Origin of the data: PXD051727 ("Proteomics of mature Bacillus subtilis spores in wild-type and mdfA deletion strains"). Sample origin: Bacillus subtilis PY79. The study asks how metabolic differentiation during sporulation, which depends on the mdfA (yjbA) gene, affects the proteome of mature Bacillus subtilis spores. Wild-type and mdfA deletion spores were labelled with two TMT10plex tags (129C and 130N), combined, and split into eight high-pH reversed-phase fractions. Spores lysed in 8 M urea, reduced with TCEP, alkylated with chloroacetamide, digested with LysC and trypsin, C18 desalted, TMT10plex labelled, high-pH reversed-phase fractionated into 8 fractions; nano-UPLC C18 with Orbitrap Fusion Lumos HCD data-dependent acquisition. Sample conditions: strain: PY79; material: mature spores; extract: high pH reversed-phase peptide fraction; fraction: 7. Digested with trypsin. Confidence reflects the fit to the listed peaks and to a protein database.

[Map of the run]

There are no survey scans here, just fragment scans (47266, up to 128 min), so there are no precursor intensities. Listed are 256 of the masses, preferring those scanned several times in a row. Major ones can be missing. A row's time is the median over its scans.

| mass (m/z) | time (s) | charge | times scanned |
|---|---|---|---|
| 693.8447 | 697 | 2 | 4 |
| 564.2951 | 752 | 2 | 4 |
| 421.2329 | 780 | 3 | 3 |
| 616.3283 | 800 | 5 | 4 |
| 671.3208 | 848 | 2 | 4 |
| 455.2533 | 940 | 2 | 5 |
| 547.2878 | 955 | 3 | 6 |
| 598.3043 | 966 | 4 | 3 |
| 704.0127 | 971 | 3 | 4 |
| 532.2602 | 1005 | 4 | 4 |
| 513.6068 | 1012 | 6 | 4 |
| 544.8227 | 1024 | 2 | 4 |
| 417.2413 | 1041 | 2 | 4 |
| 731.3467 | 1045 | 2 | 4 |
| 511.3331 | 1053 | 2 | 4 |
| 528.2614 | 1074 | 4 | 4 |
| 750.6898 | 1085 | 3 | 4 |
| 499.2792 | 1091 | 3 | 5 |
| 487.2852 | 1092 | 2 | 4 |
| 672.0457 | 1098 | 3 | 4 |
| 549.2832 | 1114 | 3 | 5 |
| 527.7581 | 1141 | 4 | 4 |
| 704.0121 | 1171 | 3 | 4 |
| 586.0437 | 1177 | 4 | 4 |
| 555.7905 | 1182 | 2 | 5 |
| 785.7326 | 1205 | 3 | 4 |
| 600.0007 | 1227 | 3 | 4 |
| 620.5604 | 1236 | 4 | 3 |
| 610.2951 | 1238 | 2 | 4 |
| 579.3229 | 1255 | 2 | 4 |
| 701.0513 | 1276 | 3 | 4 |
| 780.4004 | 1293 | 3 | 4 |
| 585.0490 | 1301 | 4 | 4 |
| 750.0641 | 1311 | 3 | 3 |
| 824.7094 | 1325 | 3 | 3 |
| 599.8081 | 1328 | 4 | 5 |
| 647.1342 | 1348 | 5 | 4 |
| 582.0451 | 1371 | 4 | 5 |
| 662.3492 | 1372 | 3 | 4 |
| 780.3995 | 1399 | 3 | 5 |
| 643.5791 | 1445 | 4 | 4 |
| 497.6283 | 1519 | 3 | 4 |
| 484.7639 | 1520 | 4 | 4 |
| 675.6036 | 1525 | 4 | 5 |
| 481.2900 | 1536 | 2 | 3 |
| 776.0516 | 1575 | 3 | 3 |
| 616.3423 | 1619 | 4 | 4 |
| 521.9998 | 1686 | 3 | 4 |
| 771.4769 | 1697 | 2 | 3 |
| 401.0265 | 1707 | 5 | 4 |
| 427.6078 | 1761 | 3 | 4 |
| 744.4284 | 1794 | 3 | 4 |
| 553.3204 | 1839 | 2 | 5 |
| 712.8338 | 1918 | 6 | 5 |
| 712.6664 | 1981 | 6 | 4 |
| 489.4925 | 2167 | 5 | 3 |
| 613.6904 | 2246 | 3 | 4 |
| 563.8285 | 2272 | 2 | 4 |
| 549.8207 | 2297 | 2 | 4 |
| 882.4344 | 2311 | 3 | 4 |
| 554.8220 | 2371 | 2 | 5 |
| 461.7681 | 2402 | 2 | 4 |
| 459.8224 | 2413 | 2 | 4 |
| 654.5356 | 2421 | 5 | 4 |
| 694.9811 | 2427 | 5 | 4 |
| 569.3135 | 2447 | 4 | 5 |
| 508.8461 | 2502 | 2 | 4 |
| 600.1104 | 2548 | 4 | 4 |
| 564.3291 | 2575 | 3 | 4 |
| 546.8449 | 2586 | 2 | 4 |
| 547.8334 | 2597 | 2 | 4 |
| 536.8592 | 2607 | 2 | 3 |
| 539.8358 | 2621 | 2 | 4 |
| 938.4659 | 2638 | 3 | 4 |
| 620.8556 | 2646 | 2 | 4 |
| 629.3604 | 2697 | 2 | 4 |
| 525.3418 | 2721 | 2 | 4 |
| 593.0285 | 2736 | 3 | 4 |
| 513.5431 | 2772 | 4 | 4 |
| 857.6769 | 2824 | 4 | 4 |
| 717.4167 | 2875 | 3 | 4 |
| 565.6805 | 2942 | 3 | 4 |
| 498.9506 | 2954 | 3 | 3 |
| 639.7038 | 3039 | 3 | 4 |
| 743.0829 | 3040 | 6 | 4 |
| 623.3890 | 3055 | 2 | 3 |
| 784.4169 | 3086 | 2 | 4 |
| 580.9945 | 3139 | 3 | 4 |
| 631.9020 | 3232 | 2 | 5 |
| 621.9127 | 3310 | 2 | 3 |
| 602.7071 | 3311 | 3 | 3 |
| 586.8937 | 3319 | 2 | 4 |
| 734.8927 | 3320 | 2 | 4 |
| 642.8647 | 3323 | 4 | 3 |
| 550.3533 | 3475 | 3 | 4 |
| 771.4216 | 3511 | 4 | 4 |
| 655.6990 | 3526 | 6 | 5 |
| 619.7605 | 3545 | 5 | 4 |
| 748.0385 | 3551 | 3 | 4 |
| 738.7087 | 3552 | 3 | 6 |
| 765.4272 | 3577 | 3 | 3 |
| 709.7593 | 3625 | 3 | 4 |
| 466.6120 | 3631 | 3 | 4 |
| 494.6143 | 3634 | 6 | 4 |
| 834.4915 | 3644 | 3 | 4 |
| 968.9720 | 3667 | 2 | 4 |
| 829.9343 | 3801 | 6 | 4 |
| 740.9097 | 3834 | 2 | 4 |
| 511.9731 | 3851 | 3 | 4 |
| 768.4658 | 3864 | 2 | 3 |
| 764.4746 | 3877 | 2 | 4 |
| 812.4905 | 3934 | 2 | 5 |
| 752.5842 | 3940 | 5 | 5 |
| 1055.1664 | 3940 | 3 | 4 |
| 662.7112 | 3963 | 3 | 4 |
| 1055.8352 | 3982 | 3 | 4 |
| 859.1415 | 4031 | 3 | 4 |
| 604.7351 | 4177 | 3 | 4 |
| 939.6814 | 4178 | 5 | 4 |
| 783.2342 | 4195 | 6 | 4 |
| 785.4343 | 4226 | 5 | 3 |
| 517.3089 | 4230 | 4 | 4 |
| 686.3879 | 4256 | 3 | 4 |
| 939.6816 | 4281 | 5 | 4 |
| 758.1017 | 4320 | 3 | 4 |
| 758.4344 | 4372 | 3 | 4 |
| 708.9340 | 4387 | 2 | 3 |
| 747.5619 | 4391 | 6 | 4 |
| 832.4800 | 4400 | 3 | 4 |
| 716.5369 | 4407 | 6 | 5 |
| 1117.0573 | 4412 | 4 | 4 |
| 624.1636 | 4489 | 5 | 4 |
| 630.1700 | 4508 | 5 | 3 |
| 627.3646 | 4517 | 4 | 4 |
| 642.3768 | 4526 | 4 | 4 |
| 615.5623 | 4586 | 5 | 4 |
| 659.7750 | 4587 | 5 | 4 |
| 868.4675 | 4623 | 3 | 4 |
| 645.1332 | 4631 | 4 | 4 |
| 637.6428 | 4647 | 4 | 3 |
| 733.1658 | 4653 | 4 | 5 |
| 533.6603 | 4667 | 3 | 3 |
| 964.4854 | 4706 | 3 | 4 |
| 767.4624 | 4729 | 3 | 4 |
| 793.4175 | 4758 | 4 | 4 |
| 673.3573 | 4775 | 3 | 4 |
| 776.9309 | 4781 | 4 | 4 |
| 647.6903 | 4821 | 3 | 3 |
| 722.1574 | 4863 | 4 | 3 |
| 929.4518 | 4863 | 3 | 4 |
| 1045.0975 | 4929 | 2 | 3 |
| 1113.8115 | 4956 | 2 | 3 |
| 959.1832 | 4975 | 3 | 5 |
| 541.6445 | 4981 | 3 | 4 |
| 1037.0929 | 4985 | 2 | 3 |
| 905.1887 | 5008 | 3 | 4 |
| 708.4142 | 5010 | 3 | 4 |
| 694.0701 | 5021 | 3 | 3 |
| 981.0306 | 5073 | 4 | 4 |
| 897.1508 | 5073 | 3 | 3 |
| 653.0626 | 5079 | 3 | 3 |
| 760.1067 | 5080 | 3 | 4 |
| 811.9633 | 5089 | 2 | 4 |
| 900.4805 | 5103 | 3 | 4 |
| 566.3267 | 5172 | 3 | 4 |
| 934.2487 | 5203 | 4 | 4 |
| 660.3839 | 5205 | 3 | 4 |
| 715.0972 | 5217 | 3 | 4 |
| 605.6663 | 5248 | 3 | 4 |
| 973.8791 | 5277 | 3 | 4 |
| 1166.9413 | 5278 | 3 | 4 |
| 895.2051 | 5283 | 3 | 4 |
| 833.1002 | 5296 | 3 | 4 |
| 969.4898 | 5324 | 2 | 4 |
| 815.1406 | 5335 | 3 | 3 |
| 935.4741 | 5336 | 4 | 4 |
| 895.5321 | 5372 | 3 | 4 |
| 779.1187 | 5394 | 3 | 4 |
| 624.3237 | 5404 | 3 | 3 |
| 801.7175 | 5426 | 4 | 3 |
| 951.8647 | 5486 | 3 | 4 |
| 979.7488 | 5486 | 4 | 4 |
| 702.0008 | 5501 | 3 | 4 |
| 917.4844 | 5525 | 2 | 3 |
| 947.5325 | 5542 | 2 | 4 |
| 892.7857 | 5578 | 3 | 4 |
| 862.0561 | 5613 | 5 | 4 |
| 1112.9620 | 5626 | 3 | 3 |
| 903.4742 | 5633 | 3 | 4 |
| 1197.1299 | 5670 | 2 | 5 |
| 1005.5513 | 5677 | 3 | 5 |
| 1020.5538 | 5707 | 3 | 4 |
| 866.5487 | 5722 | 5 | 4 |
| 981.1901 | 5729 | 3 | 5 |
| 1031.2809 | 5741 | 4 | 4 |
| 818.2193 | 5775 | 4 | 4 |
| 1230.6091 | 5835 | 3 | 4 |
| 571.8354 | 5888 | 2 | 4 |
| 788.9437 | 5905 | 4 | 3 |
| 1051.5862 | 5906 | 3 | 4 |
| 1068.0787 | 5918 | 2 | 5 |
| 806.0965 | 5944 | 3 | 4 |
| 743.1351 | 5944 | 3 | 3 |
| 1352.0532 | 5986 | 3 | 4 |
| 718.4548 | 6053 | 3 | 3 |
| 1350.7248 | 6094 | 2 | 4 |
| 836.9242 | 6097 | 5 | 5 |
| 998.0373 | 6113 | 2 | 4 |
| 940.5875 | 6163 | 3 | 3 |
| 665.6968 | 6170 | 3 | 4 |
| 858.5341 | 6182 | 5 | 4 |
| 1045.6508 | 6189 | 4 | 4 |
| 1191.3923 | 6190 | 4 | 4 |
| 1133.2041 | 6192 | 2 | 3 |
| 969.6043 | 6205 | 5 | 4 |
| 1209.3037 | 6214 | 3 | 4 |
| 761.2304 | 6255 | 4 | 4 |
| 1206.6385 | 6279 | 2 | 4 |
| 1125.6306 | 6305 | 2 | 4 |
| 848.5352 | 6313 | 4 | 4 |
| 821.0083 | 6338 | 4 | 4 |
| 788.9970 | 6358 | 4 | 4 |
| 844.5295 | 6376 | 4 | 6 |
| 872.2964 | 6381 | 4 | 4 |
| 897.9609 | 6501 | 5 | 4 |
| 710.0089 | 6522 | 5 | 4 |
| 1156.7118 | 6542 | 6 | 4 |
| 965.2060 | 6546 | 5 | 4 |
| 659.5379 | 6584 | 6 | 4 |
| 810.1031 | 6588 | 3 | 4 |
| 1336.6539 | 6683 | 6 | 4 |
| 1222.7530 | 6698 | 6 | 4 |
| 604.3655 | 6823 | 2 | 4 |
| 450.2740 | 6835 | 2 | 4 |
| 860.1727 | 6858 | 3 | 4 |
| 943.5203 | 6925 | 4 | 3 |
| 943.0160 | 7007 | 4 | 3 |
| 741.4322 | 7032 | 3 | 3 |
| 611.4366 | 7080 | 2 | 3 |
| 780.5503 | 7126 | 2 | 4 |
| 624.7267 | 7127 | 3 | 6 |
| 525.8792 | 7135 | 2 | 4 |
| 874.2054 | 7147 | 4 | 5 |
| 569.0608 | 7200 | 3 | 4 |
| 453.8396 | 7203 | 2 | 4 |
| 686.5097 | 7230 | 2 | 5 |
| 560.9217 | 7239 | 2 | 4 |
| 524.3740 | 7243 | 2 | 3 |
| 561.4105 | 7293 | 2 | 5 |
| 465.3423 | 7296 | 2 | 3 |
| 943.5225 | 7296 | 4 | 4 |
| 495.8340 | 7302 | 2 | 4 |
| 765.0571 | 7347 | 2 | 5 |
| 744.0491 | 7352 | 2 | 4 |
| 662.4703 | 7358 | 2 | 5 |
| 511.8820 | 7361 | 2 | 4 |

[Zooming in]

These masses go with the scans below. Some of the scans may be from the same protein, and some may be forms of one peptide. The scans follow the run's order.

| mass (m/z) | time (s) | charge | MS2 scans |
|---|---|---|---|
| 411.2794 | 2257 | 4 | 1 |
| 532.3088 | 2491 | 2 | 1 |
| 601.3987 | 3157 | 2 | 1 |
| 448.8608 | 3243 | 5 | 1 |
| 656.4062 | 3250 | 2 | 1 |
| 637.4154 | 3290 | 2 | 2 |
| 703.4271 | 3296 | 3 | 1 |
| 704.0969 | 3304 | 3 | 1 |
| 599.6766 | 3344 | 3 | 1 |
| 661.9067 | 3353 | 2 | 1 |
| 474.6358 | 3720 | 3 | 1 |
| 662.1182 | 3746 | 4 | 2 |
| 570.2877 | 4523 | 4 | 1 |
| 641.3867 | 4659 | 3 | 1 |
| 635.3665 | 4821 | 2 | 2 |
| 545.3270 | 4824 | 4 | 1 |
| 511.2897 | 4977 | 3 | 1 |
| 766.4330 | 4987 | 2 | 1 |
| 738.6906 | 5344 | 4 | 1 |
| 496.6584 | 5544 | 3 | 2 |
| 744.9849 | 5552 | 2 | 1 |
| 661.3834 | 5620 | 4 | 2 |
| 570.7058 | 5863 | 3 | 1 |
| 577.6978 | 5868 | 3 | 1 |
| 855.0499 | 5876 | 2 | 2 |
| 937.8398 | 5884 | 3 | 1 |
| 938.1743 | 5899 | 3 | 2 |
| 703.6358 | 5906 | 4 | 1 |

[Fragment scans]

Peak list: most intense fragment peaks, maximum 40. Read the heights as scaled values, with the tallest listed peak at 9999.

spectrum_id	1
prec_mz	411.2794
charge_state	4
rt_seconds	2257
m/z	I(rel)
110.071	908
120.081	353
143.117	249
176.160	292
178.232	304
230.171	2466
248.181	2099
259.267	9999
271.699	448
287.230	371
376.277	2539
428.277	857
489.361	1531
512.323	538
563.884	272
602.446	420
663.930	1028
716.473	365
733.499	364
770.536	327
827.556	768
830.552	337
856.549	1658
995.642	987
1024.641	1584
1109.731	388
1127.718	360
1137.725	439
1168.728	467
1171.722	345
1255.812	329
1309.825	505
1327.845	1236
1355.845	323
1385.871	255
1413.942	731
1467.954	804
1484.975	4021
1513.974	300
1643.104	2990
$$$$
Proposed peptide: (tmt)-EK(tmt)RPALLK(tmt)
Estimated probability: 0.90
Identified fragments: 376.277 (y1), 489.361 (y2), 602.446 (y3), 770.536 (y5), 716.473 (b2), 428.277 (b3-NH3++), 512.323 (b5-NH3++), 230.171 (intact tag)

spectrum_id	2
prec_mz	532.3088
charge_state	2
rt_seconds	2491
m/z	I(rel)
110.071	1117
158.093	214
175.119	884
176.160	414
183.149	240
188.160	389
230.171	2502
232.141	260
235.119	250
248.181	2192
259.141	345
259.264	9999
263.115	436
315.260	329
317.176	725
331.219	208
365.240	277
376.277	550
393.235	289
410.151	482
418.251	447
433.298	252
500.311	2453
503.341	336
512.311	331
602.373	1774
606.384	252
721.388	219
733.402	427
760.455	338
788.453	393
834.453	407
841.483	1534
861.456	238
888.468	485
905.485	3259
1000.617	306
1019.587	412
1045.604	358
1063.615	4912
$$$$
Proposed peptide: (tmt)-TSIAWTR
Estimated probability: 0.90
Identified fragments: 175.119 (y1), 733.402 (y6), 331.219 (b1), 418.251 (b2), 602.373 (b4), 788.453 (b5), 158.093 (y1-NH3), 259.141 (y2-NH3), 503.341 (a3), 760.455 (a5), 1063.615 (precursor), 230.171 (intact tag)

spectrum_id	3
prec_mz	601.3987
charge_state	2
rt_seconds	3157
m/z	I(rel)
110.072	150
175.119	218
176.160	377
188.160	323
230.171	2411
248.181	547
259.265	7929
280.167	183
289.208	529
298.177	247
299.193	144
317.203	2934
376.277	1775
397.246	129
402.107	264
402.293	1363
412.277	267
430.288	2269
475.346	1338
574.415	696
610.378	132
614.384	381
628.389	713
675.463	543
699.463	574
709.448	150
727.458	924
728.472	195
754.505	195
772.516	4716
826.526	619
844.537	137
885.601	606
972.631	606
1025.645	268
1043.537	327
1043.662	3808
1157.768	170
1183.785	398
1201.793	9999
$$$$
Proposed peptide: (tmt)-SLPTVVK(tmt)
Estimated probability: 0.99
Identified fragments: 376.277 (y1), 475.346 (y2), 574.415 (y3), 675.463 (y4), 772.516 (y5), 885.601 (y6), 317.203 (b1), 430.288 (b2), 628.389 (b4), 727.458 (b5), 826.526 (b6), 754.505 (y5-H2O), 412.277 (b2-H2O), 610.378 (b4-H2O), 709.448 (b5-H2O), 289.208 (a1), 402.293 (a2), 699.463 (a5), 1201.793 (precursor), 280.167 (PTV-H2O internal), 298.177 (PTV internal), 397.246 (PTVV internal), 230.171 (intact tag)

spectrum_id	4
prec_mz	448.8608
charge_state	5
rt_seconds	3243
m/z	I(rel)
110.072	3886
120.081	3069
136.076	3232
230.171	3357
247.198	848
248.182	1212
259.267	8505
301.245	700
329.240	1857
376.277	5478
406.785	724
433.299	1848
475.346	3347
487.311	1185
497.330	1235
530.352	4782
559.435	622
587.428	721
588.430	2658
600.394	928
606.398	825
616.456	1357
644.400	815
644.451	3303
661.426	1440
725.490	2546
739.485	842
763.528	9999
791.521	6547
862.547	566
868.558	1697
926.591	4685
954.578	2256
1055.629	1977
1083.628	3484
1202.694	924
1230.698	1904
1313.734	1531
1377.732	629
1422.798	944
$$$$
Proposed peptide: (tmt)-K(tmt)GFYEFM(ox)HHLVK(tmt) at M+1
Estimated probability: 0.99
Identified fragments: 376.277 (y1), 475.346 (y2), 588.430 (y3), 725.490 (y4), 862.547 (y5), 587.428 (b1), 644.451 (b2), 791.521 (b3), 954.578 (b4), 1083.628 (b5), 1230.698 (b6), 1377.732 (b7), 1313.734 (b7-CH4SO), 559.435 (a1), 616.456 (a2), 763.528 (a3), 926.591 (a4), 1055.629 (a5), 1202.694 (a6), 110.072 (imm H), 120.081 (imm F), 136.076 (imm Y), 230.171 (intact tag)

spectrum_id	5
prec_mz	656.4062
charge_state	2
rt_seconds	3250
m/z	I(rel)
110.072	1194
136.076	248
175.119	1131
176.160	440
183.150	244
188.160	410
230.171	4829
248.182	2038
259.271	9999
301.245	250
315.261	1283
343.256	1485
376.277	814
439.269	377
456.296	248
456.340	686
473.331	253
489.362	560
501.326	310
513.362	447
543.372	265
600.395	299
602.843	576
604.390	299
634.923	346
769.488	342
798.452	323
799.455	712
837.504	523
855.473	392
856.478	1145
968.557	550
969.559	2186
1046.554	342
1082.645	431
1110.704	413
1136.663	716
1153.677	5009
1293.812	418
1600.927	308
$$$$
Proposed peptide: (tmt)-ILGPSASPIAR at M+1
Estimated probability: 0.99
Identified fragments: 175.119 (y1), 456.296 (y4), 798.452 (y8), 855.473 (y9), 968.557 (y10), 343.256 (b1), 456.340 (b2), 513.362 (b3), 439.269 (y4-NH3), 837.504 (b7-H2O), 315.261 (a1), 230.171 (intact tag), 799.455 (y8 iso1), 856.478 (y9 iso1), 969.559 (y10 iso1)

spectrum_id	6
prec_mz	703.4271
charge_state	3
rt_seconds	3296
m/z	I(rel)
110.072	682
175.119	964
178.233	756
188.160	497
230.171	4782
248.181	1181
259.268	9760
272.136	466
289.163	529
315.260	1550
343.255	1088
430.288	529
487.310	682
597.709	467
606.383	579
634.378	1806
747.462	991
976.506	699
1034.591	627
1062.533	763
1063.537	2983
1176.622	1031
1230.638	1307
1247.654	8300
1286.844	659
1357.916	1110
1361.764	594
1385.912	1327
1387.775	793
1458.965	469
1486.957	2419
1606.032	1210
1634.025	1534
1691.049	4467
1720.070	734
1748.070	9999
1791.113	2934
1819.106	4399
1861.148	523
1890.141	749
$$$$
Proposed peptide: (tmt)-VK(tmt)K(tmt)GEGVTFGGAALS
Estimated probability: 0.99
Identified fragments: 1286.844 (b6), 1385.912 (b7), 1486.957 (b8), 1634.025 (b9), 1691.049 (b10), 1748.070 (b11), 1819.106 (b12), 1890.141 (b13), 1357.916 (a7), 1458.965 (a8), 1606.032 (a9), 1720.070 (a11), 1791.113 (a12), 230.171 (intact tag)

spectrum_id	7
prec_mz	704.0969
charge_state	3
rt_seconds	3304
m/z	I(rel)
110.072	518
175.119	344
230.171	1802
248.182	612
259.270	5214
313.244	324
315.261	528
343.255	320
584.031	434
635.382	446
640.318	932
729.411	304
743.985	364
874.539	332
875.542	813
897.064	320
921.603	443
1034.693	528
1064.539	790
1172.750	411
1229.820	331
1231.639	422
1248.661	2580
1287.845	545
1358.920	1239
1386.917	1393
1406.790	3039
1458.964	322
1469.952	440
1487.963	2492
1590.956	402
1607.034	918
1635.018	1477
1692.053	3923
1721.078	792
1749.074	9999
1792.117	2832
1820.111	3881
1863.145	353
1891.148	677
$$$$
Proposed peptide: (tmt)-VK(tmt)K(tmt)GEGVTFGGAALS at M+2
Estimated probability: 0.60
Alternative assignments: none of these, probability 0.40
Identified fragments: 1229.820 (b5), 743.985 (b8++), 874.539 (b11++), 1469.952 (b8-NH3), 230.171 (intact tag)

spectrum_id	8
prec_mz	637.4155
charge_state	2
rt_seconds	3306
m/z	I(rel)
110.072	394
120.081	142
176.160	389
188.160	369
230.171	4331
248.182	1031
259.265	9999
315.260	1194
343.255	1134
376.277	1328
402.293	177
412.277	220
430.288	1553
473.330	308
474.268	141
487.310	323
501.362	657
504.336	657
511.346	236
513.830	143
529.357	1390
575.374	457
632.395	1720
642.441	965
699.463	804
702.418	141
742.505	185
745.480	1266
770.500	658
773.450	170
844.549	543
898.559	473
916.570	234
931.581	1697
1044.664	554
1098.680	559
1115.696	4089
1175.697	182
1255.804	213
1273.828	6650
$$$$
Proposed peptide: (tmt)-ISVLGAQK(tmt)
Estimated probability: 0.99
Identified fragments: 376.277 (y1), 504.336 (y2), 575.374 (y3), 632.395 (y4), 745.480 (y5), 844.549 (y6), 931.581 (y7), 343.255 (b1), 430.288 (b2), 529.357 (b3), 642.441 (b4), 699.463 (b5), 770.500 (b6), 898.559 (b7), 487.310 (y2-NH3), 412.277 (b2-H2O), 511.346 (b3-H2O), 315.260 (a1), 402.293 (a2), 501.362 (a3), 742.505 (a6), 1273.828 (precursor), 230.171 (intact tag)

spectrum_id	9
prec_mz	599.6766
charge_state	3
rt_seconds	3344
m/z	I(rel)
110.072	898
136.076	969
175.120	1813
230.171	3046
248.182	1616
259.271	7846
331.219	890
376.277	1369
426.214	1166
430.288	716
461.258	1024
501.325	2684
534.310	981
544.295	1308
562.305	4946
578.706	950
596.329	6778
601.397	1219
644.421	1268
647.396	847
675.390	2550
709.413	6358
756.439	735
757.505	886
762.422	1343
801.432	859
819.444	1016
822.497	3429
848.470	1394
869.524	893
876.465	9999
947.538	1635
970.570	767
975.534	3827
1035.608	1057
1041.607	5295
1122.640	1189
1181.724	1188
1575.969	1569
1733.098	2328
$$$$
Proposed peptide: (tmt)-SGSTISGGVILGLNHR
Estimated probability: 0.99
Identified fragments: 175.120 (y1), 596.329 (y5), 709.413 (y6), 822.497 (y7), 1035.608 (y10), 1122.640 (y11), 461.258 (b3), 562.305 (b4), 675.390 (b5), 762.422 (b6), 819.444 (b7), 876.465 (b8), 975.534 (b9), 544.295 (b4-H2O), 801.432 (b7-H2O), 534.310 (a4), 647.396 (a5), 848.470 (a8), 947.538 (a9), 110.072 (imm H), 230.171 (intact tag)
Likely also present: (tmt)-TIISLPGNR, charge 2, m/z 600.37; its peaks: 644.421 (b4), 756.439 (y7), 757.505 (b5), 869.524 (y8)

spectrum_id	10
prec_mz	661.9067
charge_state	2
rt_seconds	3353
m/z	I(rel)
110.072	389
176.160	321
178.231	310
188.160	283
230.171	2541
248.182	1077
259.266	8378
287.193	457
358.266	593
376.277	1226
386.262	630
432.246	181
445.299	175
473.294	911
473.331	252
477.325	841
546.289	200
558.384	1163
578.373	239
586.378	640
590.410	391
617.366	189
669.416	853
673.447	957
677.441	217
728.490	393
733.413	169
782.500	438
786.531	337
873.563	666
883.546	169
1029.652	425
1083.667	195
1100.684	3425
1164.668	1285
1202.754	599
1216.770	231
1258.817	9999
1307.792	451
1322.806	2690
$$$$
Proposed peptide: (tmt)-GVSIM(ox)ITK(tmt)
Estimated probability: 0.90
Identified fragments: 376.277 (y1), 477.325 (y2), 590.410 (y3), 287.193 (b1), 386.262 (b2), 473.294 (b3), 586.378 (b4), 733.413 (b5), 673.447 (y4-CH4SO), 786.531 (y5-CH4SO), 873.563 (y6-CH4SO), 669.416 (b5-CH4SO), 782.500 (b6-CH4SO), 883.546 (b7-CH4SO), 358.266 (a2), 445.299 (a3), 558.384 (a4), 230.171 (intact tag)

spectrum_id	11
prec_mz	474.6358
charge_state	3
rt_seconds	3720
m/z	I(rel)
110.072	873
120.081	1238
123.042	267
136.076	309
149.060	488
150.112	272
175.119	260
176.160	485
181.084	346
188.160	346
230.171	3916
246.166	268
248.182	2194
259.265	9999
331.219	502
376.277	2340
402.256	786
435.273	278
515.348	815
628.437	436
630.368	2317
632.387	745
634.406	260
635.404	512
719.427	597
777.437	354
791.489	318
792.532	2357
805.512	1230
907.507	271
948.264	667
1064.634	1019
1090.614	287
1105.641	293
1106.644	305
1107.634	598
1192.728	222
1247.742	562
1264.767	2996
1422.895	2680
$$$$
Proposed peptide: (tmt)-TAIDFLRK(tmt)
Estimated probability: 0.95
Identified fragments: 376.277 (y1), 792.532 (y4), 331.219 (b1), 402.256 (b2), 630.368 (b4), 777.437 (b5), 628.437 (y3-NH3), 120.081 (imm F), 230.171 (intact tag)

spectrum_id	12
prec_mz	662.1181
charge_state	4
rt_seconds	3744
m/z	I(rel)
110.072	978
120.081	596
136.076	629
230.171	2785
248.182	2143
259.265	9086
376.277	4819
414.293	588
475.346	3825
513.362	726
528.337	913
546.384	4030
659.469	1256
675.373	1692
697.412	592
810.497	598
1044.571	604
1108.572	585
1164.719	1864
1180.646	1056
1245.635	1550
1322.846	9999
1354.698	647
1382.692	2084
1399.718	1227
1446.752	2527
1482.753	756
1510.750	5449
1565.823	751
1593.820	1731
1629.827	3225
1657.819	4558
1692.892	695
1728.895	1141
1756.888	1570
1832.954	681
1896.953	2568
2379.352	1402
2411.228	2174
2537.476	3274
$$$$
Proposed peptide: (tmt)-LNAM(ox)YQAAHHQFVASALAVK(tmt) at M+1
Estimated probability: 0.98
Identified fragments: 376.277 (y1), 475.346 (y2), 546.384 (y3), 659.469 (y4), 528.337 (b3), 675.373 (b4), 1108.572 (b8), 1245.635 (b9), 1382.692 (b10), 1510.750 (b11), 1657.819 (b12), 1756.888 (b13), 1044.571 (b8-CH4SO), 1446.752 (b11-CH4SO), 1593.820 (b12-CH4SO), 1692.892 (b13-CH4SO), 1896.953 (b15-H2O), 1354.698 (a10), 1482.753 (a11), 1629.827 (a12), 1728.895 (a13), 110.072 (imm H), 120.081 (imm F), 136.076 (imm Y), 230.171 (intact tag)

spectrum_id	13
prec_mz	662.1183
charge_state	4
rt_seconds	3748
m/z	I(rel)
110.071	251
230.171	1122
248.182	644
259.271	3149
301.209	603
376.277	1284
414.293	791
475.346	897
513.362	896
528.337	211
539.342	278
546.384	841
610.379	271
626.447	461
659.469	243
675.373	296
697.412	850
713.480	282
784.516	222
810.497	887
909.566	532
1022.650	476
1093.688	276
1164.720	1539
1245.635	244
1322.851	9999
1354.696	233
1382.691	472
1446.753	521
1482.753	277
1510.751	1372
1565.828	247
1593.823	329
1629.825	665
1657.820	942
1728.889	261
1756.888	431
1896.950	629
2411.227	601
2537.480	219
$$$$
Proposed peptide: (tmt)-LNAM(ox)YQAAHHQFVASALAVK(tmt) at M+1
Estimated probability: 0.98
Identified fragments: 376.277 (y1), 475.346 (y2), 546.384 (y3), 659.469 (y4), 528.337 (b3), 675.373 (b4), 1245.635 (b9), 1382.691 (b10), 1510.751 (b11), 1657.820 (b12), 1756.888 (b13), 713.480 (y5-NH3), 1446.753 (b11-CH4SO), 1593.823 (b12-CH4SO), 1896.950 (b15-H2O), 1354.696 (a10), 1482.753 (a11), 1629.825 (a12), 1728.889 (a13), 110.071 (imm H), 230.171 (intact tag)

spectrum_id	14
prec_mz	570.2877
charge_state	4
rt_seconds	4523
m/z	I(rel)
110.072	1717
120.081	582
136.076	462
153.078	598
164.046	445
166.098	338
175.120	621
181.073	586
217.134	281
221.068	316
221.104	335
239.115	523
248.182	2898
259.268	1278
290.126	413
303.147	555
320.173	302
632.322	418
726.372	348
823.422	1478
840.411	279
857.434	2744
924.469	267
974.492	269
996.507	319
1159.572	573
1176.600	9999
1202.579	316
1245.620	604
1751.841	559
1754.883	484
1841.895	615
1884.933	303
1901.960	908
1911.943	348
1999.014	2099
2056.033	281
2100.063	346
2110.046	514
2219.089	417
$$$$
Proposed peptide: unknown

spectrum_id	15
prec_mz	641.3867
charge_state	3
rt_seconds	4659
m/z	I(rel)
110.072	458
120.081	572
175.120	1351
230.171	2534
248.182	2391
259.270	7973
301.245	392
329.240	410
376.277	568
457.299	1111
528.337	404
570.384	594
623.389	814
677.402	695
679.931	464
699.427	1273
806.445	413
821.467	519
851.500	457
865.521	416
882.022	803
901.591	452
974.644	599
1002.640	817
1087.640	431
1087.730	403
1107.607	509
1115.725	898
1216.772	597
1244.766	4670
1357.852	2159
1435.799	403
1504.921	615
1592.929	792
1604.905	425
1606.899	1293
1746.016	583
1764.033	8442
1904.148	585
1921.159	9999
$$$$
Proposed peptide: (tmt)-VK(tmt)QSTLELFLER at M+1
Estimated probability: 0.98
Identified fragments: 175.120 (y1), 677.402 (y5), 806.445 (y6), 1107.607 (y9), 1592.929 (y11), 329.240 (b1), 901.591 (b4), 1002.640 (b5), 1115.725 (b6), 1244.766 (b7), 1357.852 (b8), 1504.921 (b9), 865.521 (b11-NH3++), 301.245 (a1), 974.644 (a5), 1087.730 (a6), 1216.772 (a7), 1921.159 (precursor), 120.081 (imm F), 230.171 (intact tag)

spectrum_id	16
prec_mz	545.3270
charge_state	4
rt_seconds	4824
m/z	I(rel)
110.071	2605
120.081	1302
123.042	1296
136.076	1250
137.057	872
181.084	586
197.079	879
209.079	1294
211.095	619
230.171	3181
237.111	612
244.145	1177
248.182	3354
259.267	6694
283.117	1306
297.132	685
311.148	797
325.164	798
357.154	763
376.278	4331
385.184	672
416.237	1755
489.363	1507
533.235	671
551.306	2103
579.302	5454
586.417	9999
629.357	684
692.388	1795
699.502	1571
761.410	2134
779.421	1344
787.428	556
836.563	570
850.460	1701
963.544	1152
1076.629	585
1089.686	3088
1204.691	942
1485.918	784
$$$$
Proposed peptide: (tmt)-EGYLSALIQHHIPIK(tmt) at M+1
Estimated probability: 0.99
Identified fragments: 376.278 (y1), 489.363 (y2), 586.417 (y3), 699.502 (y4), 836.563 (y5), 1485.918 (y11), 416.237 (b2), 579.302 (b3), 692.388 (b4), 779.421 (b5), 850.460 (b6), 963.544 (b7), 1076.629 (b8), 1204.691 (b9), 761.410 (b5-H2O), 551.306 (a3), 110.071 (imm H), 136.076 (imm Y), 230.171 (intact tag)

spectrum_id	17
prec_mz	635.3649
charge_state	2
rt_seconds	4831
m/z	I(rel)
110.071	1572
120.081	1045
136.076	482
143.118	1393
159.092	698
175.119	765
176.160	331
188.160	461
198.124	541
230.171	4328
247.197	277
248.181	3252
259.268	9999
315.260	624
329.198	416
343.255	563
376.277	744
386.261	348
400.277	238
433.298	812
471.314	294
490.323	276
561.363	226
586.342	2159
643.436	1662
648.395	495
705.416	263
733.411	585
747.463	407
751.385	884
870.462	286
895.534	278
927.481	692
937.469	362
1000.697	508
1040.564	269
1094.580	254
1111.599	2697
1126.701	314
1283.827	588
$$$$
Proposed peptide: (tmt)-LAFSMDK(tmt)
Estimated probability: 0.75
Alternative assignments: (tmt)-LFASVFAER at M+1, probability 0.15
Identified fragments (best match): 376.277 (y1), 927.481 (y6), 343.255 (b1), 561.363 (b3), 648.395 (b4), 315.260 (a1), 120.081 (imm F), 230.171 (intact tag)

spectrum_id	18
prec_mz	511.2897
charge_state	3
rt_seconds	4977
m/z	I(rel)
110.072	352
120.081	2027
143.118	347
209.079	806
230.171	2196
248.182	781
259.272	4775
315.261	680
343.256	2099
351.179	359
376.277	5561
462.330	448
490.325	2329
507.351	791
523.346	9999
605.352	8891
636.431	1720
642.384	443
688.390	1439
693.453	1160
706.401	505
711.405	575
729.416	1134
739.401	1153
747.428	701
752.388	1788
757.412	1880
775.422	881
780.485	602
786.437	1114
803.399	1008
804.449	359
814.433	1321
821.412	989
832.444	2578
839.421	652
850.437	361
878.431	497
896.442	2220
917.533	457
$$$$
Proposed peptide: (tmt)-LFDM(ox)SGLFK(tmt)
Estimated probability: 0.99
Identified fragments: 376.277 (y1), 523.346 (y2), 636.431 (y3), 693.453 (y4), 780.485 (y5), 343.256 (b1), 490.325 (b2), 605.352 (b3), 752.388 (b4), 839.421 (b5), 896.442 (b6), 688.390 (b4-CH4SO), 775.422 (b5-CH4SO), 821.412 (b5-H2O), 832.444 (b6-CH4SO), 878.431 (b6-H2O), 315.261 (a1), 462.330 (a2), 120.081 (imm F), 230.171 (intact tag)

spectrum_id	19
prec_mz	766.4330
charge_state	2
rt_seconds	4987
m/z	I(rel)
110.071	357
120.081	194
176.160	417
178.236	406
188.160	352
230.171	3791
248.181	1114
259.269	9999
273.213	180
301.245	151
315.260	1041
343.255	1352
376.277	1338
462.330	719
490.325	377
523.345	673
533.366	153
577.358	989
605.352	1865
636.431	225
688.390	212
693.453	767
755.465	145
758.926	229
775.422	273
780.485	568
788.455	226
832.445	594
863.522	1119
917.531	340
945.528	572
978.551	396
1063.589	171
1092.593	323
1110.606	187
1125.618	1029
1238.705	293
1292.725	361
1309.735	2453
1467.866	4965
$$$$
Same neutral mass as scan 18, in a different charge state and at about the same time. Recurring here: that scan's b1, b2, b3, y1, y2, y3, y4 and y5.
Proposed peptide: (tmt)-LFDM(ox)SGLFK(tmt)
Estimated probability: 0.99
Identified fragments: 376.277 (y1), 523.345 (y2), 636.431 (y3), 693.453 (y4), 780.485 (y5), 343.255 (b1), 490.325 (b2), 605.352 (b3), 863.522 (y6-CH4SO), 978.551 (y7-CH4SO), 1125.618 (y8-CH4SO), 688.390 (b4-CH4SO), 775.422 (b5-CH4SO), 832.445 (b6-CH4SO), 945.528 (b7-CH4SO), 1092.593 (b8-CH4SO), 315.260 (a1), 462.330 (a2), 577.358 (a3), 120.081 (imm F), 230.171 (intact tag)

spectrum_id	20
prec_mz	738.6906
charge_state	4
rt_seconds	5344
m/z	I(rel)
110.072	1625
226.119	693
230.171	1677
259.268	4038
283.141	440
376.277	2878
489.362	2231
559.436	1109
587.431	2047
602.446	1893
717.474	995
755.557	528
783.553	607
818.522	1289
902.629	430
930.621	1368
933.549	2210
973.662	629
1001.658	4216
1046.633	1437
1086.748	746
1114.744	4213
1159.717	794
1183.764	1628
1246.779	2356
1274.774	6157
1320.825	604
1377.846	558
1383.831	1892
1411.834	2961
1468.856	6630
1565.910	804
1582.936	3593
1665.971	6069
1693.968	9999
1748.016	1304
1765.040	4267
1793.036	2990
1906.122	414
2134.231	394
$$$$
Proposed peptide: (tmt)-K(tmt)PVFAIC(cam)HGPQVLIDTDLLK(tmt)
Estimated probability: 0.99
Identified fragments: 376.277 (y1), 489.362 (y2), 602.446 (y3), 717.474 (y4), 818.522 (y5), 933.549 (y6), 1046.633 (y7), 1159.717 (y8), 587.431 (b1), 783.553 (b3), 930.621 (b4), 1001.658 (b5), 1114.744 (b6), 1274.774 (b7), 1411.834 (b8), 1468.856 (b9), 1565.910 (b10), 1693.968 (b11), 1793.036 (b12), 1906.122 (b13), 2134.231 (b15), 559.436 (a1), 755.557 (a3), 902.629 (a4), 973.662 (a5), 1086.748 (a6), 1246.779 (a7), 1383.831 (a8), 1665.971 (a11), 1765.040 (a12), 226.119 (PQ internal), 283.141 (GPQ internal), 110.072 (imm H), 230.171 (intact tag)

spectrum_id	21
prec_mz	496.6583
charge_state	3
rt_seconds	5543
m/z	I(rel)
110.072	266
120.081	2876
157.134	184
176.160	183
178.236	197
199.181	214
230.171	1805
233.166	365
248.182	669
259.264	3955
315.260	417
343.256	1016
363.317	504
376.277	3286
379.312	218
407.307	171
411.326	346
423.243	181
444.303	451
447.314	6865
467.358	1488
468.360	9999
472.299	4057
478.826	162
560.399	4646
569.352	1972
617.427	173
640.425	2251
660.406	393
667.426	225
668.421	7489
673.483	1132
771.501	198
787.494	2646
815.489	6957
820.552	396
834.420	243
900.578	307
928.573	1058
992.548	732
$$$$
Proposed peptide: (tmt)-LEPVFILAK(tmt)
Estimated probability: 0.99
Identified fragments: 376.277 (y1), 447.314 (y2), 560.399 (y3), 673.483 (y4), 820.552 (y5), 343.256 (b1), 472.299 (b2), 569.352 (b3), 668.421 (b4), 815.489 (b5), 928.573 (b6), 315.260 (a1), 444.303 (a2), 640.425 (a4), 787.494 (a5), 900.578 (a6), 120.081 (imm F), 230.171 (intact tag)

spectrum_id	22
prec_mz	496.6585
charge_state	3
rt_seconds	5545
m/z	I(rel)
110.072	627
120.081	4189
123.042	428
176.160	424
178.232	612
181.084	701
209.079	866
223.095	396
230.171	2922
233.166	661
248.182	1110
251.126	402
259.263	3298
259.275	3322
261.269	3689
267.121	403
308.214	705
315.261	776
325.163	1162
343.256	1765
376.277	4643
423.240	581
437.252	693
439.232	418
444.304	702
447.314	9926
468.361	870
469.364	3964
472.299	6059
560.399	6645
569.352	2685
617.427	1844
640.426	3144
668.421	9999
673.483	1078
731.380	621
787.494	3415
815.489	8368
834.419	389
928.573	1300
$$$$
Same precursor as scan 21 and at about the same time. Shared peaks include that scan's b3, b4, b5, b6, y1, y2, y3 and y4.
Proposed peptide: (tmt)-LEPVFILAK(tmt)
Estimated probability: 0.99
Identified fragments: 376.277 (y1), 447.314 (y2), 560.399 (y3), 673.483 (y4), 343.256 (b1), 472.299 (b2), 569.352 (b3), 668.421 (b4), 815.489 (b5), 928.573 (b6), 315.261 (a1), 444.304 (a2), 640.426 (a4), 787.494 (a5), 120.081 (imm F), 230.171 (intact tag)

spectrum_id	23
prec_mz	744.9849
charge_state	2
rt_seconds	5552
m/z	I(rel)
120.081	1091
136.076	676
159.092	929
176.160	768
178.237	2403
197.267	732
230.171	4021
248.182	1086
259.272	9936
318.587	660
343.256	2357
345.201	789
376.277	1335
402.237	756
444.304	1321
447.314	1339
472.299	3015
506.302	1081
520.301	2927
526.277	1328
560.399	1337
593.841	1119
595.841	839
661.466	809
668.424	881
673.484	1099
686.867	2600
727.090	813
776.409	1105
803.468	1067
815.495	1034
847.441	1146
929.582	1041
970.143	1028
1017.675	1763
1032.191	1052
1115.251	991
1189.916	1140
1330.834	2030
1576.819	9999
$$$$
Proposed peptide: (tmt)-LEPVFILAK(tmt) at M+1
Estimated probability: 0.99
Identified fragments: 376.277 (y1), 447.314 (y2), 560.399 (y3), 673.484 (y4), 343.256 (b1), 472.299 (b2), 668.424 (b4), 815.495 (b5), 444.304 (a2), 120.081 (imm F), 230.171 (intact tag)

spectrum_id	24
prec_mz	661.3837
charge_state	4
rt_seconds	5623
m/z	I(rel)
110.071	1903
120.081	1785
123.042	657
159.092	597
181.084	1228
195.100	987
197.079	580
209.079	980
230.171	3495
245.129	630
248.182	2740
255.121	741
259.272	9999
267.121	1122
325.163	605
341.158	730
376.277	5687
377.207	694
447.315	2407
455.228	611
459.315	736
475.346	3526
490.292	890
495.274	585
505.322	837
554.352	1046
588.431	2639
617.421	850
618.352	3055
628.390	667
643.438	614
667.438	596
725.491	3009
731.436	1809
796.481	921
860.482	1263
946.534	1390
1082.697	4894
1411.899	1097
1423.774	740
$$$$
Proposed peptide: none found

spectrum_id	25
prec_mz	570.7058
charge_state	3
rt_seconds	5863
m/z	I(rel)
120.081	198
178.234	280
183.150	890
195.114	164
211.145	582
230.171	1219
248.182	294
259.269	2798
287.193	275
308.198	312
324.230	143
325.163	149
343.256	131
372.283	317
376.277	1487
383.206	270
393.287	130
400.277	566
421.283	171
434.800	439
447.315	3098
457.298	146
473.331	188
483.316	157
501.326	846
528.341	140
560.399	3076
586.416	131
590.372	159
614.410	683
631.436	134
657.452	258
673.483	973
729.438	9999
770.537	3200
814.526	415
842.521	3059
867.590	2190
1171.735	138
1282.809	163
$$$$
Proposed peptide: (tmt)-GITLDLPPIIAK(tmt) at M+1
Estimated probability: 0.99
Identified fragments: 376.277 (y1), 447.315 (y2), 560.399 (y3), 673.483 (y4), 770.537 (y5), 867.590 (y6), 287.193 (b1), 400.277 (b2), 501.326 (b3), 614.410 (b4), 729.438 (b5), 842.521 (b6), 483.316 (b3-H2O), 372.283 (a2), 473.331 (a3), 586.416 (a4), 814.526 (a6), 183.150 (LP-CO internal), 195.114 (PP internal), 211.145 (LP internal), 308.198 (LPP internal), 324.230 (PII internal), 421.283 (LPPI internal), 230.171 (intact tag)

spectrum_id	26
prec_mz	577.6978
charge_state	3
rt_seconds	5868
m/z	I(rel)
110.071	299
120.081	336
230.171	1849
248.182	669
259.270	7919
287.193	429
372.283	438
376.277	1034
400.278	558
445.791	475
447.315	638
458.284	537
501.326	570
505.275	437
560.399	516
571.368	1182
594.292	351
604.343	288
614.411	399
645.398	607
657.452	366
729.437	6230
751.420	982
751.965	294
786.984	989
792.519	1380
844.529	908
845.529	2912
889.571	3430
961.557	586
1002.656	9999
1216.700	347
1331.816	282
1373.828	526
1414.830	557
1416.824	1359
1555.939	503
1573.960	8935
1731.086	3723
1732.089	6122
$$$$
Proposed peptide: no peptide assigned

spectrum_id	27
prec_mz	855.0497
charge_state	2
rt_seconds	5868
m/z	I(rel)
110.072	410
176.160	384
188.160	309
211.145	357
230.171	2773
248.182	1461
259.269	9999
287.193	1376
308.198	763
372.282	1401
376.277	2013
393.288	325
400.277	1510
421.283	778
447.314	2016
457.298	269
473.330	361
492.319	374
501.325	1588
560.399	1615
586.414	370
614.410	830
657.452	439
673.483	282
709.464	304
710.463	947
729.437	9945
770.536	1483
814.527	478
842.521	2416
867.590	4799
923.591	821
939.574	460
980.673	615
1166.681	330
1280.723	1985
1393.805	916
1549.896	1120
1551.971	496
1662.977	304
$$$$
Proposed peptide: (tmt)-GITLDLPPIIAK(tmt)
Estimated probability: 0.99
Identified fragments: 376.277 (y1), 447.314 (y2), 560.399 (y3), 673.483 (y4), 770.536 (y5), 867.590 (y6), 980.673 (y7), 287.193 (b1), 400.277 (b2), 501.325 (b3), 614.410 (b4), 729.437 (b5), 842.521 (b6), 939.574 (b7), 372.282 (a2), 473.330 (a3), 586.414 (a4), 814.527 (a6), 211.145 (LP internal), 308.198 (LPP internal), 421.283 (LPPI internal), 492.319 (PPIIA internal), 230.171 (intact tag)

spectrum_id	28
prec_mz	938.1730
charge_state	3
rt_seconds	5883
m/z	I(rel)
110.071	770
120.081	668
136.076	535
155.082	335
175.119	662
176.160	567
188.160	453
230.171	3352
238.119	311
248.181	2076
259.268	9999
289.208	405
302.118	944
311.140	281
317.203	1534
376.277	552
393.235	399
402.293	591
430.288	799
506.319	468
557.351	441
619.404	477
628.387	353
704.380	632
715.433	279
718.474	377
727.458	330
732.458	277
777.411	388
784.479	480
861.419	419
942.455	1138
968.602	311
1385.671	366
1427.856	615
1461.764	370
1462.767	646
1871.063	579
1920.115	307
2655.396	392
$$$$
Compared with scan 3, this peptide measures about 1610.71 Da heavier. The peaks in common include that scan's b1, b2, b4 and b5.
Proposed peptide: (tmt)-SLPTVVK(tmt)EDTVAGN(deam)YFYFFR
Estimated probability: 0.85
Alternative assignments: none of these, probability 0.15
Identified fragments: 175.119 (y1), 942.455 (y6), 317.203 (b1), 430.288 (b2), 628.387 (b4), 727.458 (b5), 1427.856 (b9), 1871.063 (b14), 289.208 (a1), 402.293 (a2), 120.081 (imm F), 136.076 (imm Y), 230.171 (intact tag)

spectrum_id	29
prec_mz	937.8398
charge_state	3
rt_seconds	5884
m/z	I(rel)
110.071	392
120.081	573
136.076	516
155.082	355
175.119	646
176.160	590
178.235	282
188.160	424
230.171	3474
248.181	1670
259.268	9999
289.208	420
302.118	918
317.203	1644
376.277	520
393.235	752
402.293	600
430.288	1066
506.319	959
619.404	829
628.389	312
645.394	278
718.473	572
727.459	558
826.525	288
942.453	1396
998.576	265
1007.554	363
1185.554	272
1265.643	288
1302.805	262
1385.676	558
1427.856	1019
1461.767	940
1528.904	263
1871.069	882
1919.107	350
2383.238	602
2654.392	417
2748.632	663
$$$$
Relative to scan 28, the neutral mass is about 1.00 Da lighter. Shared peaks include scan 28's b1, b2, b4, b5, b9, y1 and y6.
Proposed peptide: (tmt)-SLPTVVK(tmt)EDTVAGNYFYFFR
Estimated probability: 0.90
Identified fragments: 175.119 (y1), 942.453 (y6), 317.203 (b1), 430.288 (b2), 628.389 (b4), 727.459 (b5), 826.525 (b6), 1427.856 (b9), 1528.904 (b10), 289.208 (a1), 402.293 (a2), 120.081 (imm F), 136.076 (imm Y), 230.171 (intact tag)

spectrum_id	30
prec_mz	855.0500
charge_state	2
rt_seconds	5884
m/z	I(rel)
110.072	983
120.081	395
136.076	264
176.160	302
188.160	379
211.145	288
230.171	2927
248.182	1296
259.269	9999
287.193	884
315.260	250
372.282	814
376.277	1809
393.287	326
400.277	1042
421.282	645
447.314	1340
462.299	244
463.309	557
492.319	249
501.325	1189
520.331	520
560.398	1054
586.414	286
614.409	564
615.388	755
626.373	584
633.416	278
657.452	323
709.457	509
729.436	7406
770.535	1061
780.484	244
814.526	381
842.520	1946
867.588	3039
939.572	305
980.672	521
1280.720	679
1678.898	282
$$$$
The same precursor as scan 27 and at about the same time. The peaks in common include that scan's b6, b7, y1, y2, y3, y5, y6 and y7.
Proposed peptide: (tmt)-GITLDLPPIIAK(tmt)
Estimated probability: 0.99
Identified fragments: 376.277 (y1), 447.314 (y2), 560.398 (y3), 770.535 (y5), 867.588 (y6), 980.672 (y7), 287.193 (b1), 400.277 (b2), 501.325 (b3), 614.409 (b4), 729.436 (b5), 842.520 (b6), 939.572 (b7), 372.282 (a2), 586.414 (a4), 814.526 (a6), 211.145 (LP internal), 421.282 (LPPI internal), 492.319 (PPIIA internal), 230.171 (intact tag)

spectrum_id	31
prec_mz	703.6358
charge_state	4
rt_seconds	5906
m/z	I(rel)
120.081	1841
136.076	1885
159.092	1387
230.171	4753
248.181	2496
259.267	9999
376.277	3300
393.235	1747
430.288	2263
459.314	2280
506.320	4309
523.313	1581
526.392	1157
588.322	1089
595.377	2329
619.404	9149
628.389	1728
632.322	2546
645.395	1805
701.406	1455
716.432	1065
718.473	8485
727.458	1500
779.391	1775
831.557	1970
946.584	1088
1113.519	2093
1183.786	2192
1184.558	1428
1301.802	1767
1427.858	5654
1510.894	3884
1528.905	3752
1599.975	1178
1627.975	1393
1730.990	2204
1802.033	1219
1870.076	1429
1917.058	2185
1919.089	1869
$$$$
Same neutral mass as scan 29, at another charge and at about the same time. Shared peaks include scan 29's b2, b4, b5, b9 and b10.
Proposed peptide: (tmt)-SLPTVVK(tmt)EDTVAGNYFYFFR
Estimated probability: 0.99
Identified fragments: 632.322 (y4), 779.391 (y5), 1113.519 (y8), 1184.558 (y9), 430.288 (b2), 628.389 (b4), 727.458 (b5), 1183.786 (b7), 1427.858 (b9), 1528.905 (b10), 1627.975 (b11), 1870.076 (b14), 1510.894 (b10-H2O), 1599.975 (a11), 701.406 (VK(tmt)ED internal), 120.081 (imm F), 136.076 (imm Y), 230.171 (intact tag)

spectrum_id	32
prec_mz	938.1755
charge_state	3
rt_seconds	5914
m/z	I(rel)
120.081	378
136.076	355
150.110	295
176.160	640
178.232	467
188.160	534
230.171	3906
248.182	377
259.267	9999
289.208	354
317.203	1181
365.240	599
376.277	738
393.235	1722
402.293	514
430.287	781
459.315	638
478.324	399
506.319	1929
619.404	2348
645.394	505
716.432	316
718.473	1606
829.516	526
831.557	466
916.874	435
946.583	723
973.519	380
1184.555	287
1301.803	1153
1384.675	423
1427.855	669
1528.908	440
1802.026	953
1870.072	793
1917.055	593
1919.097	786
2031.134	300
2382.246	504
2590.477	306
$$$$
Proposed peptide: (tmt)-SLPTVVK(tmt)EDTVAGNYFYFFR at M+1
Estimated probability: 0.85
Alternative assignments: none of these, probability 0.15
Identified fragments: 1184.555 (y9), 1384.675 (y11), 2382.246 (y18), 317.203 (b1), 430.287 (b2), 1427.855 (b9), 1528.908 (b10), 1870.072 (b14), 289.208 (a1), 402.293 (a2), 120.081 (imm F), 136.076 (imm Y), 230.171 (intact tag)

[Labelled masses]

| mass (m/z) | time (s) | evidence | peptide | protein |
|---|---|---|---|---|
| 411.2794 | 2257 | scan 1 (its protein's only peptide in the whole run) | (tmt)-EK(tmt)RPALLK(tmt) | cypA (rests on one peptide) |
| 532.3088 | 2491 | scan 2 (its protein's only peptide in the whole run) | (tmt)-TSIAWTR | bglH (rests on one peptide) |
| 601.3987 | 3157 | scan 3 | (tmt)-SLPTVVK(tmt) | ytpQ |
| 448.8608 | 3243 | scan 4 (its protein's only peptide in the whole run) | (tmt)-K(tmt)GFYEFM(ox)HHLVK(tmt) at M+1 | znuC (rests on one peptide) |
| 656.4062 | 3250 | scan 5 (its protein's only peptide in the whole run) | (tmt)-ILGPSASPIAR at M+1 | priA (rests on one peptide) |
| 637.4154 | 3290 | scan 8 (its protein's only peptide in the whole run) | (tmt)-ISVLGAQK(tmt) | exuR (rests on one peptide) |
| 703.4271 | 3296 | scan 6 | (tmt)-VK(tmt)K(tmt)GEGVTFGGAALS | purM |
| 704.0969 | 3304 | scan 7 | (tmt)-VK(tmt)K(tmt)GEGVTFGGAALS at M+2 (uncertain) | purM, if the peptide is right |
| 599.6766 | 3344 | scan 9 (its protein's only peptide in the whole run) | (tmt)-SGSTISGGVILGLNHR | uppP (rests on one peptide) |
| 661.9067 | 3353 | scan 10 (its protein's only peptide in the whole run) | (tmt)-GVSIM(ox)ITK(tmt) | ispE (rests on one peptide) |
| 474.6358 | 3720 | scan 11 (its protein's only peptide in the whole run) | (tmt)-TAIDFLRK(tmt) | sigV (rests on one peptide) |
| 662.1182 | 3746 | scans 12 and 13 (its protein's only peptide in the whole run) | (tmt)-LNAM(ox)YQAAHHQFVASALAVK(tmt) at M+1 | bglH (rests on one peptide) |
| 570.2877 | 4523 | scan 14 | unassigned | - |
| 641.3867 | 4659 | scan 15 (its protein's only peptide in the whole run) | (tmt)-VK(tmt)QSTLELFLER at M+1 | ypvA (rests on one peptide) |
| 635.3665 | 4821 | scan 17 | (tmt)-LAFSMDK(tmt) (uncertain) | purM, if the peptide is right |
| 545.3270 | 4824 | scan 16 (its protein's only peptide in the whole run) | (tmt)-EGYLSALIQHHIPIK(tmt) at M+1 | exuR (rests on one peptide) |
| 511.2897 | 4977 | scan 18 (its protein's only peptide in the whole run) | (tmt)-LFDM(ox)SGLFK(tmt) | spoIIAA (rests on one peptide) |
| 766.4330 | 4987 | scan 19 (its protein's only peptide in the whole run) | (tmt)-LFDM(ox)SGLFK(tmt) | spoIIAA (rests on one peptide) |
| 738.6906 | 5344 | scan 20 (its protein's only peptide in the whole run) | (tmt)-K(tmt)PVFAIC(cam)HGPQVLIDTDLLK(tmt) | yraA (rests on one peptide) |
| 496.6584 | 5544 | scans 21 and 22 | (tmt)-LEPVFILAK(tmt) | ytpQ |
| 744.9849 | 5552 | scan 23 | (tmt)-LEPVFILAK(tmt) at M+1 | ytpQ |
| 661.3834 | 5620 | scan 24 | unassigned | - |
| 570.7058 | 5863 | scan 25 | (tmt)-GITLDLPPIIAK(tmt) at M+1 | ytpQ |
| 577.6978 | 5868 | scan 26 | unassigned | - |
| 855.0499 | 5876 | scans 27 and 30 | (tmt)-GITLDLPPIIAK(tmt) | ytpQ |
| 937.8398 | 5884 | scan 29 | (tmt)-SLPTVVK(tmt)EDTVAGNYFYFFR | ytpQ |
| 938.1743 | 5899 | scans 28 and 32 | (tmt)-SLPTVVK(tmt)EDTVAGNYFYFFR at M+1 | ytpQ |
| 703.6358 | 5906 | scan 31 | (tmt)-SLPTVVK(tmt)EDTVAGNYFYFFR | ytpQ |

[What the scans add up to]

- Scans 2, 12 and 13: 2 peptides of Aryl-phospho-beta-D-glucosidase BglH (bglH, P40740). These scans cover residues 85-91 and 198-217 of its 469 residues.
- Scans 3, 21, 22, 23, 25, 27, 28, 29, 30, 31 and 32: 4 peptides of UPF0354 protein YtpQ (ytpQ, O34496). These scans cover residues 42-53, 158-177 and 255-263 of its 269 residues.
- Scans 8 and 16: 2 peptides of Probable HTH-type transcriptional repressor ExuR (exuR, Q9JMQ1). These scans cover residues 195-209 and 294-301 of its 333 residues.